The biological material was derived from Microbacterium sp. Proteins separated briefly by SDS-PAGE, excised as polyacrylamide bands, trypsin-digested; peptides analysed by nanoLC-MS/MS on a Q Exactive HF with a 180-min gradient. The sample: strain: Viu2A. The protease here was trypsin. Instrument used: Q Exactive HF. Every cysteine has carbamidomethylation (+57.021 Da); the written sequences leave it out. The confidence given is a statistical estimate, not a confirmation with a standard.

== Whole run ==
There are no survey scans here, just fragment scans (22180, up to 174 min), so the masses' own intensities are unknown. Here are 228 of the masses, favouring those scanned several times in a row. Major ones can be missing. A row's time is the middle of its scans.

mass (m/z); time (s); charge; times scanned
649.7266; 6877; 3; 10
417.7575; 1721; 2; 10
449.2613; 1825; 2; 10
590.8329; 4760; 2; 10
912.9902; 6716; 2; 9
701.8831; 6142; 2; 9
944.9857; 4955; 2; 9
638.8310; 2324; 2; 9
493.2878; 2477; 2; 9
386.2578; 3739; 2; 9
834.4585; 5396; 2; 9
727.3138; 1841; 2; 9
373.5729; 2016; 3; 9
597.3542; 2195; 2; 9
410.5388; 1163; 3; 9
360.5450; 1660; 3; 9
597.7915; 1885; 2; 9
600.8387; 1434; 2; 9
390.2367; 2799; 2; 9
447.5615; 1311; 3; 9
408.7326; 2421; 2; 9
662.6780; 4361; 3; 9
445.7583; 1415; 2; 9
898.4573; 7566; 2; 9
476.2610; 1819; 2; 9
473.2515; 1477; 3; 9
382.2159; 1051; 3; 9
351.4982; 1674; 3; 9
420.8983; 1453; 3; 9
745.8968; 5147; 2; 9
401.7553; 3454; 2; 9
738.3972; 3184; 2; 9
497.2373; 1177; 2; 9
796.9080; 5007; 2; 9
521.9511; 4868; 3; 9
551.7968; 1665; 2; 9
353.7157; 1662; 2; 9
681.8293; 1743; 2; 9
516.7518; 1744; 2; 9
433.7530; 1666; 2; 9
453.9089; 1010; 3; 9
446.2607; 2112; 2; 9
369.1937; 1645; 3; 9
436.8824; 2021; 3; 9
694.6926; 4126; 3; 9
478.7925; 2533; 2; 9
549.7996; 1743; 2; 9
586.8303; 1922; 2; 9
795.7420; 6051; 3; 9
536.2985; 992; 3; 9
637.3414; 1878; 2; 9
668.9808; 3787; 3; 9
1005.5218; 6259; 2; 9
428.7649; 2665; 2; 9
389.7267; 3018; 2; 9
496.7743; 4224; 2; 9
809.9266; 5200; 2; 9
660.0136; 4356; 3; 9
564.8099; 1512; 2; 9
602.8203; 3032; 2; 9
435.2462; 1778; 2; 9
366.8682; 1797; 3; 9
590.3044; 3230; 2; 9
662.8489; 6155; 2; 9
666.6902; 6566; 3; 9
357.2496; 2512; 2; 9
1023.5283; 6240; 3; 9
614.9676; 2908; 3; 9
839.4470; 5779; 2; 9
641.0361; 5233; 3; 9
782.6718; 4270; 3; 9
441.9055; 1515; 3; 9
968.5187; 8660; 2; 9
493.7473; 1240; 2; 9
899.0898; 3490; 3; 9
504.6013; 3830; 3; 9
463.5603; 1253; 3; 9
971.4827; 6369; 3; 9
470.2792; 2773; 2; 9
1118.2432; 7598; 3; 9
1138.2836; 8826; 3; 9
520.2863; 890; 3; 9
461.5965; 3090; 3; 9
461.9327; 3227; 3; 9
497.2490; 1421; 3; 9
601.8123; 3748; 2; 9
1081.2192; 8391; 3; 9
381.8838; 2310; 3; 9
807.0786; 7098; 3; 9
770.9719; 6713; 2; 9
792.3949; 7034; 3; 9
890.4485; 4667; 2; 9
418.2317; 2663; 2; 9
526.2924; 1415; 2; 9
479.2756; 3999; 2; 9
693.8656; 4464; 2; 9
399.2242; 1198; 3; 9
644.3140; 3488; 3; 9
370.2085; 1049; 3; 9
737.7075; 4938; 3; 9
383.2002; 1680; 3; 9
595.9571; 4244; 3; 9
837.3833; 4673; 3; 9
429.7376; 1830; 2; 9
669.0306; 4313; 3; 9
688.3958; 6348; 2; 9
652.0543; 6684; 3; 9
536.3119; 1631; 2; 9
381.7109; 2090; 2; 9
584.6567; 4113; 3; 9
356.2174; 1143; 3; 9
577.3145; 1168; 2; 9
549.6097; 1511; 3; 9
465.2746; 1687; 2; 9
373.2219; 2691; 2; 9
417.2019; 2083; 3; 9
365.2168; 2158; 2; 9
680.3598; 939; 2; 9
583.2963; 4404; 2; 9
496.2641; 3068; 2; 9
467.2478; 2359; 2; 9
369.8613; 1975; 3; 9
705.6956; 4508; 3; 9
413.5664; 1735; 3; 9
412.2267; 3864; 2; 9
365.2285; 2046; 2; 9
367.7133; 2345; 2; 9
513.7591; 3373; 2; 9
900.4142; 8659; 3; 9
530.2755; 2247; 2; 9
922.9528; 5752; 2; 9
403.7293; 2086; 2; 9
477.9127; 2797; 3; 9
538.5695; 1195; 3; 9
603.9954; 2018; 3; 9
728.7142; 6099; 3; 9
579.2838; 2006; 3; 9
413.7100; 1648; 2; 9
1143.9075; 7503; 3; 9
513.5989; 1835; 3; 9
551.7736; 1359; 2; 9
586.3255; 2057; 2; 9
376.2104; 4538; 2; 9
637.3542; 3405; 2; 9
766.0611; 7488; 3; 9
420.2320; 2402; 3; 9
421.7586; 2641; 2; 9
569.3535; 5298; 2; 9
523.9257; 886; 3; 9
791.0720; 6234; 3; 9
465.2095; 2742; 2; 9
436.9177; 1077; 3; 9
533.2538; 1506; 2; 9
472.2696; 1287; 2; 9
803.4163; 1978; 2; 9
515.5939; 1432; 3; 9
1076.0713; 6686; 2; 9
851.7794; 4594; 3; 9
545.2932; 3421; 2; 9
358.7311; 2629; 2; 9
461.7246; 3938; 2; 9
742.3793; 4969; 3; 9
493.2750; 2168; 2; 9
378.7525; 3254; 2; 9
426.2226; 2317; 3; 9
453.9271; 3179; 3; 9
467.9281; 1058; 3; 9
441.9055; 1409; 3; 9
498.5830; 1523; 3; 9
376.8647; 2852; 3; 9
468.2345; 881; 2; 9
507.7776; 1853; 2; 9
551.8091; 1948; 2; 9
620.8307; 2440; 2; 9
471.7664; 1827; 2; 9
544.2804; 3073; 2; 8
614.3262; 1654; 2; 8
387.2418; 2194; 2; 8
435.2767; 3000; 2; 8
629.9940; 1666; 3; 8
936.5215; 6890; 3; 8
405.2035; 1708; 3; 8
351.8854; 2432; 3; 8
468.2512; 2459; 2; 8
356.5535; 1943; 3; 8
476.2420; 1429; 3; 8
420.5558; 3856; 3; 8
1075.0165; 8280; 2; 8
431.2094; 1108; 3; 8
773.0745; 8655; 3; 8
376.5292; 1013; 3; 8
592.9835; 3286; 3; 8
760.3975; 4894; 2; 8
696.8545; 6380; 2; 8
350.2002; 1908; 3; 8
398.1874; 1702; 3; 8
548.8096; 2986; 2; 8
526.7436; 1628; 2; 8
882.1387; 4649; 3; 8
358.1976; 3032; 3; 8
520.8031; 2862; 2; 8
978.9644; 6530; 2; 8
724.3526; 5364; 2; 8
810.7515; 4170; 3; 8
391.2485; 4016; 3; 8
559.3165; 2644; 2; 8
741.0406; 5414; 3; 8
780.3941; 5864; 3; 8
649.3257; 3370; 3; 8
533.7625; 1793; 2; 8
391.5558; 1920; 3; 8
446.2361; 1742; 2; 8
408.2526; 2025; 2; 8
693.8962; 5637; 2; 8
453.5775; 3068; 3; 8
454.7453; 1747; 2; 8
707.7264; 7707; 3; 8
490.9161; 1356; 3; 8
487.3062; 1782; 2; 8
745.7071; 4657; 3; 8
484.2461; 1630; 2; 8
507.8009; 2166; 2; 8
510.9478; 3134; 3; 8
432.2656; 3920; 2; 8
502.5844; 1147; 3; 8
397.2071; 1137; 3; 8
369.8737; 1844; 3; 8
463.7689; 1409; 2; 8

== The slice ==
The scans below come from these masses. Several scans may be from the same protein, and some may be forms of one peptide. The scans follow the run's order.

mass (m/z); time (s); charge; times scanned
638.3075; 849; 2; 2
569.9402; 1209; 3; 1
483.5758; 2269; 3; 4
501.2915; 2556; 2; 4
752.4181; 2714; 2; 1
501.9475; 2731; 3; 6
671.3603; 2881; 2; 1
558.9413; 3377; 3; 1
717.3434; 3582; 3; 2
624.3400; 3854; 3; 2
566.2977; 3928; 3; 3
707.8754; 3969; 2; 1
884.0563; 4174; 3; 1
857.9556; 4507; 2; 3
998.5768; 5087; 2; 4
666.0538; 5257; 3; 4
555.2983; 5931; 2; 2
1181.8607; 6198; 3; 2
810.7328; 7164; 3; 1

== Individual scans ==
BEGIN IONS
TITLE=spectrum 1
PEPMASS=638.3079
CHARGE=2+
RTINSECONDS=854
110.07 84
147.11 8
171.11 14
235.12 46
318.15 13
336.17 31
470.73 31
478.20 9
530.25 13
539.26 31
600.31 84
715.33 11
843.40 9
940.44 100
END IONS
Proposed sequence: TPHPQDPAEGAR [0.90]
Source protein: Uncharacterized protein (F6W70_01750, A0A4Y4B9H1, Microbacterium maritypicum)
Explained peaks: imm H (110.07); a2+ (171.11); PH internal (235.12); b3-H2O+ (318.15); b3+ (336.17); y9++ (470.73); HPQD internal (478.20); y10-H2O++ (530.25); y10++ (539.26); y6+ (600.31); y7+ (715.33); y8+ (843.40); y9+ (940.44)

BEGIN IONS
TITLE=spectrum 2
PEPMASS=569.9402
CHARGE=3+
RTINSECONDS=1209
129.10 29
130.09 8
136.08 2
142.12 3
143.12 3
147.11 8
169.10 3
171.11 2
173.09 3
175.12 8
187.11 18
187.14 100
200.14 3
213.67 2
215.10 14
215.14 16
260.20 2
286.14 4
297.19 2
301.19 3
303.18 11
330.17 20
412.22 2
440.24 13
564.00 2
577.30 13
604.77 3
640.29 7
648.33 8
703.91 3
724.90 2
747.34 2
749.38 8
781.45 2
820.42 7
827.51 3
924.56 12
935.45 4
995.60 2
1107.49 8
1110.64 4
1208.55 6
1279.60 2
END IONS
Proposed sequence: TIDVATGDDATAHHQR [0.99]
Source protein: Chorismate synthase (aroC, A0AAJ5VEA1, Microbacterium maritypicum)
Explained peaks: VA-CO internal (143.12); VA internal (171.11); AT internal (173.09); y1+ (175.12); DV-CO internal (187.11); a2+ (187.14); DV internal (215.10); b2+ (215.14); DVA internal (286.14); y2+ (303.18); b3+ (330.17); y3+ (440.24); y4+ (577.30); y11++ (604.77); y12++ (640.29); y5+ (648.33); y14++ (747.34); y6+ (749.38); y7+ (820.42); y8+ (935.45); y10+ (1107.49)
Likely interfering peptide: KATPAKDAPASRPGVLK/3 at m/z 569.67, with y1+ (147.11); b2+ (200.14); y2+ (260.20); b3+ (301.19); y8+ (827.51); y9+ (924.56); y10+ (995.60)

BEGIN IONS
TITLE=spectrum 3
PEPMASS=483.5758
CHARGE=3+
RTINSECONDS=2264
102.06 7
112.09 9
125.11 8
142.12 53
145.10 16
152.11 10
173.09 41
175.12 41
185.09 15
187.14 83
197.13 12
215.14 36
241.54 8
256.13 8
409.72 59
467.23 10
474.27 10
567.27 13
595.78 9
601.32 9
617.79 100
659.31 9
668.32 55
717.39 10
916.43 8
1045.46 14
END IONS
Proposed sequence: ITTAEDAEWTRR [0.99]
Source protein: 2-methylcitrate dehydratase (PWF71_15145, A0AAJ5VAD7, Microbacterium maritypicum)
Explained peaks: imm E (102.06); imm R-NH3 (112.09); TA-CO internal (145.10); TA internal (173.09); y1+ (175.12); a2+ (187.14); b2-H2O+ (197.13); b2+ (215.14); y6++ (409.72); y7++ (467.23); y9++ (567.27); y4-NH3+ (601.32); y10++ (617.79); y11-H2O++ (659.31); y11++ (668.32); y7-NH3+ (916.43); y8-NH3+ (1045.46)

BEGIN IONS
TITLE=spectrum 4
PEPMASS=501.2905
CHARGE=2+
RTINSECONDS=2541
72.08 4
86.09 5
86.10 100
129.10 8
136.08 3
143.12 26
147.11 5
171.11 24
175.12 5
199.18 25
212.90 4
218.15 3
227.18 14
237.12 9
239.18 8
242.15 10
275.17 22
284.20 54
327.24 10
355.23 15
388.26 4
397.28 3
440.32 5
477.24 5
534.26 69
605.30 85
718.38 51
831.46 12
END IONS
Proposed sequence: GIILAGGTGSR [0.85] / GIILAGGSGTR [0.05]
Source protein: Glucose-1-phosphate thymidylyltransferase RfbA (rfbA, A0ACD4B2Y3, Microbacterium maritypicum)
Explained peaks (first sequence): imm L/I (86.10); a2+ (143.12); b2+ (171.11); y1+ (175.12); II-CO internal (199.18); II internal (227.18); LAG internal (242.15); b3+ (284.20); ILAG internal (355.23); b4+ (397.28); y5+ (477.24); y6+ (534.26); y7+ (605.30); y8+ (718.38); y9+ (831.46)

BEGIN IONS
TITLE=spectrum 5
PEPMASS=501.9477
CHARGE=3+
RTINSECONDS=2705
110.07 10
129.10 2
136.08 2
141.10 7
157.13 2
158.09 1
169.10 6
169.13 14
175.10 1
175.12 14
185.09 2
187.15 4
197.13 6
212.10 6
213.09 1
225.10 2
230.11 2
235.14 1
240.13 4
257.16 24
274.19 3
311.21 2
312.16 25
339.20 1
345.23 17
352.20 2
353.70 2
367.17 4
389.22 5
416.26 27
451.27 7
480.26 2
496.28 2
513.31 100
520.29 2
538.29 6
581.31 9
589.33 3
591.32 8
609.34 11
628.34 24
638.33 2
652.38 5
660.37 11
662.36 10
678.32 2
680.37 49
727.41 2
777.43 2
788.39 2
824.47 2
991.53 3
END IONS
Proposed sequence: VTIHSAAPVDPAAVR [0.99]
Source protein: Cation transporter (NMQ05_03305, A0ACD4B7Z5, Microbacterium maritypicum)
Explained peaks: imm H (110.07); AP-CO internal (141.10); y1-NH3+ (158.09); AP internal (169.10); PV-CO internal (169.13); y1+ (175.12); DP-CO internal (185.09); PV internal (197.13); SAA-H2O internal (212.10); DP internal (213.09); HS internal (225.10); SAA internal (230.11); AAP internal (240.13); y5++ (257.16); y2+ (274.19); PVD internal (312.16); AAPV internal (339.20); y3+ (345.23); TIH internal (352.20); HSAA internal (367.17); b8++ (389.22); y4+ (416.26); b4+ (451.27); y5-NH3+ (496.28); y5+ (513.31); b5-H2O+ (520.29); b5+ (538.29); b6-H2O+ (591.32); b6+ (609.34); y6+ (628.34); a7+ (652.38); b7-H2O+ (662.36); b7+ (680.37); y7+ (727.41); b8+ (777.43); y8+ (824.47); b10+ (991.53)

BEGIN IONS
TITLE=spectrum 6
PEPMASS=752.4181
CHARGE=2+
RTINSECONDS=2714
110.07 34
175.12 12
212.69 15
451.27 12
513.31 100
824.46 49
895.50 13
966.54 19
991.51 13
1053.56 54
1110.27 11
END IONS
Same neutral mass as scan 5, in a different charge state and at about the same time. Shared peaks include that scan's b4+, b10+, y1+, y5+ and y8+.
Proposed sequence: VTIHSAAPVDPAAVR [0.90]
Source protein: Cation transporter (NMQ05_03305, A0ACD4B7Z5, Microbacterium maritypicum)
Explained peaks: imm H (110.07); y1+ (175.12); b4+ (451.27); y5+ (513.31); y8+ (824.46); y9+ (895.50); y10+ (966.54); b10+ (991.51); y11+ (1053.56)

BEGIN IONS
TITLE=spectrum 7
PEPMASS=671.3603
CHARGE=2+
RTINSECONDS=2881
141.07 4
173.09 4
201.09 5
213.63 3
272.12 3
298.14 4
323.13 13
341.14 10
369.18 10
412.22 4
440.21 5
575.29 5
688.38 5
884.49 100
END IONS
Proposed sequence: EAASVPVIASGGAGR [0.90]
Source protein: Imidazole glycerol phosphate synthase subunit HisF (hisF, A0ACD4BB62, Microbacterium maritypicum)
Explained peaks: a2+ (173.09); b2+ (201.09); b3+ (272.12); b4-H2O+ (341.14); b5-H2O+ (440.21); y7+ (575.29); y8+ (688.38); y10+ (884.49)

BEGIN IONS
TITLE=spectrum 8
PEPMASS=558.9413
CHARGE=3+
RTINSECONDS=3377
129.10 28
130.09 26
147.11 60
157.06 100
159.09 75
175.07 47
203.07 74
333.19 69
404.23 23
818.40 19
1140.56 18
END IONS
Proposed sequence: SDENLAREDQLAWK [0.90]
Source protein: 2-methylcitrate dehydratase (PWF71_15145, A0AAJ5VAD7, Microbacterium maritypicum)
Explained peaks: y1-H2O+ (129.10); y1-NH3+ (130.09); y1+ (147.11); imm W (159.09); a2+ (175.07); b2+ (203.07); y2+ (333.19); y3+ (404.23)

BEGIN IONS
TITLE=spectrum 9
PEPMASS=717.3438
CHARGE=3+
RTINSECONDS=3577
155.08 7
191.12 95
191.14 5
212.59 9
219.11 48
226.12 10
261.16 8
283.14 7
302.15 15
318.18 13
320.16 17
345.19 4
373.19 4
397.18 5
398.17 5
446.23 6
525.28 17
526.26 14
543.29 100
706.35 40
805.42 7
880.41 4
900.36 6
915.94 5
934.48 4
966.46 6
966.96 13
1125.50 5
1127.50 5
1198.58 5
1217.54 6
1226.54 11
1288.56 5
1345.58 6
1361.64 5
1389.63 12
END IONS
Proposed sequence: unassigned

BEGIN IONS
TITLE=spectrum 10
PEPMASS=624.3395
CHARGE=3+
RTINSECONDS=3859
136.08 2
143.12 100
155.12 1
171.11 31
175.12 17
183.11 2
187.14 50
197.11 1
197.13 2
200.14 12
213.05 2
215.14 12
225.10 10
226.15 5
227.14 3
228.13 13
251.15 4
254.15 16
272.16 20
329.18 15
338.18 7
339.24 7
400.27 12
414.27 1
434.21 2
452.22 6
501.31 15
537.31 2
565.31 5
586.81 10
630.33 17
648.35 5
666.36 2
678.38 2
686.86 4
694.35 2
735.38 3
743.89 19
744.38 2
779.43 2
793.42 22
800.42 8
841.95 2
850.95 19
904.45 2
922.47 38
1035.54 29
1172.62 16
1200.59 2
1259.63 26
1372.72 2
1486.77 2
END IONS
Proposed sequence: GITINISHIEYETPKR [0.99]
Source protein: Elongation factor Tu (tuf, A0ACD4B3X4, Microbacterium maritypicum)
Explained peaks: imm Y (136.08); a2+ (143.12); b2+ (171.11); y1+ (175.12); IT-CO internal (187.14); SH-CO internal (197.11); IT-H2O internal (197.13); IN-CO internal (200.14); IT internal (215.14); SH internal (225.10); PK internal (226.15); IN internal (228.13); HI internal (251.15); b3-H2O+ (254.15); b3+ (272.16); TIN internal (329.18); ISH internal (338.18); y3+ (400.27); NISH internal (452.22); y4+ (501.31); y9++ (586.81); y10++ (630.33); y11++ (686.86); y12-NH3++ (735.38); y12++ (743.89); y6+ (793.42); y13++ (800.42); y14-H2O++ (841.95); y14++ (850.95); y7-H2O+ (904.45); y7+ (922.47); y8+ (1035.54); y10+ (1259.63); y11+ (1372.72); y12+ (1486.77)

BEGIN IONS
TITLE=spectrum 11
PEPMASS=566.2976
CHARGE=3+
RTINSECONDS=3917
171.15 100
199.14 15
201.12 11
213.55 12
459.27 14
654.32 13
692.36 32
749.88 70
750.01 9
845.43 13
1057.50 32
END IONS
Proposed sequence: VVDIGRPDAWEVQGR [0.90]
Source protein: Translational GTPase TypA (typA, A0ACD4B2Q7, Microbacterium maritypicum)
Explained peaks: a2+ (171.15); b2+ (199.14); y4+ (459.27); y12++ (692.36); y13++ (749.88); y7+ (845.43); y9+ (1057.50)

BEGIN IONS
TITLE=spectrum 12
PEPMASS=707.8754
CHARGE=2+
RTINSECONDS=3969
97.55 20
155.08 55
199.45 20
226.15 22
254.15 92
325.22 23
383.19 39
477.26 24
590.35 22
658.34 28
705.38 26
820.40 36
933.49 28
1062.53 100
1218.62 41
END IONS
Proposed sequence: VPGVEIDDIGTTAK [0.99]
Source protein: 3-phosphoshikimate 1-carboxyvinyltransferase (aroA, A0AAD3X473, Microbacterium maritypicum)
Explained peaks: PG internal (155.08); a3+ (226.15); b3+ (254.15); PGVE internal (383.19); y5+ (477.26); y6+ (590.35); y13++ (658.34); y7+ (705.38); y8+ (820.40); y9+ (933.49); y10+ (1062.53); y12+ (1218.62)

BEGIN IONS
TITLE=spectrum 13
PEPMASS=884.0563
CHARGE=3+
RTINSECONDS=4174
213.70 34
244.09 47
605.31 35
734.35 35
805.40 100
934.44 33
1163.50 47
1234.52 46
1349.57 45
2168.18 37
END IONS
Proposed sequence: AALGGDETTEDQLDADNEAEEDTLK [0.90]
Source protein: Uncharacterized protein (F6W70_01750, A0A4Y4B9H1, Microbacterium maritypicum)
Explained peaks: DQ internal (244.09); y5+ (605.31); y6+ (734.35); y7+ (805.40); y8+ (934.44); y10+ (1163.50); y11+ (1234.52); y12+ (1349.57)

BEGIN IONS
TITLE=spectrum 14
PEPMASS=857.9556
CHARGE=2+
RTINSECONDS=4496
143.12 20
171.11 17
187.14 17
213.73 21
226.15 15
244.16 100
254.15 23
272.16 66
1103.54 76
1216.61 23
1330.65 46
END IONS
Against scan 10, this peptide measures about 156.10 Da lighter. Recurring here: scan 10's b2+ and b3+. Shifted by that mass: scan 10's y3+ to 244.16 (y2+ here), y10+ to 1103.54 (y9+ here), y11+ to 1216.61 (y10+ here), y12+ to 1330.65 (y11+ here).
Proposed sequence: GITINISHIEYETPK [0.90]
Source protein: Elongation factor Tu (tuf, A0ACD4B3X4, Microbacterium maritypicum)
Explained peaks: a2+ (143.12); b2+ (171.11); y2-H2O+ (226.15); y2+ (244.16); b3-H2O+ (254.15); b3+ (272.16); y9+ (1103.54); y10+ (1216.61); y11+ (1330.65)

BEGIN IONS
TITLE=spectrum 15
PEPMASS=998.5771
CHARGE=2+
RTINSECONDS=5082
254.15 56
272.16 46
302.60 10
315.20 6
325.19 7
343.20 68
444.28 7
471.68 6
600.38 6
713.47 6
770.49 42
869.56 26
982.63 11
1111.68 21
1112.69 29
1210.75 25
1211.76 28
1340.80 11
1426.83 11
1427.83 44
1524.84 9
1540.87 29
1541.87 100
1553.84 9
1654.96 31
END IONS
Proposed sequence: GTLAINSEVEIVGLRPTVK [0.99]
Source protein: Elongation factor Tu (tuf, A0ACD4B3X4, Microbacterium maritypicum)
Explained peaks: b3-H2O+ (254.15); b3+ (272.16); a4+ (315.20); b4-H2O+ (325.19); b4+ (343.20); y4+ (444.28); y5+ (600.38); y6+ (713.47); y7+ (770.49); y8+ (869.56); y9+ (982.63); y10+ (1111.68); y11+ (1210.75); y11+ isotope (1211.76); y13+ (1426.83); y14+ (1540.87)

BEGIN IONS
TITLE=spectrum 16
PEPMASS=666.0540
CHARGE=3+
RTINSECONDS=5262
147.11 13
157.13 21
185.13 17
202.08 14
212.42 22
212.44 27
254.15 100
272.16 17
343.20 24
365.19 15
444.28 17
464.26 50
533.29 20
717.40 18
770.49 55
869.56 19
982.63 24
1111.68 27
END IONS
Same neutral mass as scan 15, at another charge, but 3 min later. Recurring here: that scan's b3+, b4+, y4+, y7+, y8+, y9+ and y10+.
Proposed sequence: GTLAINSEVEIVGLRPTVK [0.90]
Source protein: Elongation factor Tu (tuf, A0ACD4B3X4, Microbacterium maritypicum)
Explained peaks: y1+ (147.11); LA-CO internal (157.13); LA internal (185.13); NS internal (202.08); b3-H2O+ (254.15); b3+ (272.16); b4+ (343.20); y4+ (444.28); y7+ (770.49); y8+ (869.56); y9+ (982.63); y10+ (1111.68)

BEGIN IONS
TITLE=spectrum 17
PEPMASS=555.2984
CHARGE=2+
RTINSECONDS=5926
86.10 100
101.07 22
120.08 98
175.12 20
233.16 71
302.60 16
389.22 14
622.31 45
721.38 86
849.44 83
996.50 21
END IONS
Proposed sequence: IFQVNWFR [0.99]
Source protein: Phosphoenolpyruvate carboxykinase [GTP] (pckG, A0AAD3X5A3, Microbacterium maritypicum)
Explained peaks: imm L/I (86.10); imm Q (101.07); imm F (120.08); y1+ (175.12); a2+ (233.16); b3+ (389.22); y4+ (622.31); y5+ (721.38); y6+ (849.44); y7+ (996.50)

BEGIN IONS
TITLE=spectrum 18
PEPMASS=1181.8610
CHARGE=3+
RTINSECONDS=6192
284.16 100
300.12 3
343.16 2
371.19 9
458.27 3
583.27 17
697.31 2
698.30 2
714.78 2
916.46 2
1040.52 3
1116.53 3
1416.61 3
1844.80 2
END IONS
Proposed sequence: AALGGDETTEDQLDADNEAEEDTLKTLDPDSPPA [0.60]
Source protein: Uncharacterized protein (F6W70_01750, A0A4Y4B9H1, Microbacterium maritypicum), if the peptide is right
Explained peaks: y3+ (284.16); PDS internal (300.12); LGGD internal (343.16); y4+ (371.19); y6+ (583.27); b8-H2O+ (697.31); y7+ (698.30); y10+ (1040.52); b14+ (1416.61)

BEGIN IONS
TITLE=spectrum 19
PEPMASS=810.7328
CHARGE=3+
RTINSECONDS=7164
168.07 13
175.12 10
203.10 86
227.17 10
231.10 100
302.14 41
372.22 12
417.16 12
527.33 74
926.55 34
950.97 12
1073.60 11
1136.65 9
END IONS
Proposed sequence: TEADLTEAFYDTFGDKVPAALR [0.90]
Source protein: Phosphoenolpyruvate carboxykinase [GTP] (pckG, A0AAD3X5A3, Microbacterium maritypicum)
Explained peaks: y1+ (175.12); a2+ (203.10); b2+ (231.10); b3+ (302.14); b4+ (417.16); y5+ (527.33); y9+ (926.55); y17++ (950.97); y10+ (1073.60)

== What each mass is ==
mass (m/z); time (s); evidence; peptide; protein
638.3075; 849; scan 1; TPHPQDPAEGAR; Uncharacterized protein (A0A4Y4B9H1)
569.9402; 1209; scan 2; TIDVATGDDATAHHQR; aroC
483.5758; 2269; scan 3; ITTAEDAEWTRR; 2-methylcitrate dehydratase (A0AAJ5VAD7)
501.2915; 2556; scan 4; GIILAGGTGSR; rfbA
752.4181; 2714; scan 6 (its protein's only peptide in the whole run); VTIHSAAPVDPAAVR; Cation transporter (A0ACD4B7Z5) (rests on one peptide)
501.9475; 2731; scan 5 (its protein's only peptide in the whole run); VTIHSAAPVDPAAVR; Cation transporter (A0ACD4B7Z5) (rests on one peptide)
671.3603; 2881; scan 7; EAASVPVIASGGAGR; hisF
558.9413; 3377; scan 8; SDENLAREDQLAWK; 2-methylcitrate dehydratase (A0AAJ5VAD7)
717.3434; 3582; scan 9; not assigned; -
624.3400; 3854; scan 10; GITINISHIEYETPKR; tuf
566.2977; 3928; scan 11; VVDIGRPDAWEVQGR; typA
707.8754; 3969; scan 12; VPGVEIDDIGTTAK; aroA
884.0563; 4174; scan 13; AALGGDETTEDQLDADNEAEEDTLK; Uncharacterized protein (A0A4Y4B9H1)
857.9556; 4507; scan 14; GITINISHIEYETPK; tuf
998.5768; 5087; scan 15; GTLAINSEVEIVGLRPTVK; tuf
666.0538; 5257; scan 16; GTLAINSEVEIVGLRPTVK; tuf
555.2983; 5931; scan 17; IFQVNWFR; pckG
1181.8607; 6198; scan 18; AALGGDETTEDQLDADNEAEEDTLKTLDPDSPPA (uncertain); Uncharacterized protein (A0A4Y4B9H1), if the peptide is right
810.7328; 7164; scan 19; TEADLTEAFYDTFGDKVPAALR; pckG

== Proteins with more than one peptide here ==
- Scans 1 and 13: 2 peptides of Uncharacterized protein (F6W70_01750, A0A4Y4B9H1, Microbacterium maritypicum). These scans cover residues 8-19 and 62-86 of its 95 residues. Scan 18 may belong here too.
- Scans 3 and 8: 2 peptides of 2-methylcitrate dehydratase (PWF71_15145, A0AAJ5VAD7, Microbacterium maritypicum). These scans cover residues 12-25 and 393-404 of its 508 residues.
- Scans 10, 14, 15 and 16: 3 peptides of Elongation factor Tu (tuf, A0ACD4B3X4, Microbacterium maritypicum). These scans cover residues 63-78 and 237-255 of its 396 residues.
- Scans 17 and 19: 2 peptides of Phosphoenolpyruvate carboxykinase [GTP] (pckG, A0AAD3X5A3, Microbacterium maritypicum). These scans cover residues 508-515 and 586-607 of its 620 residues.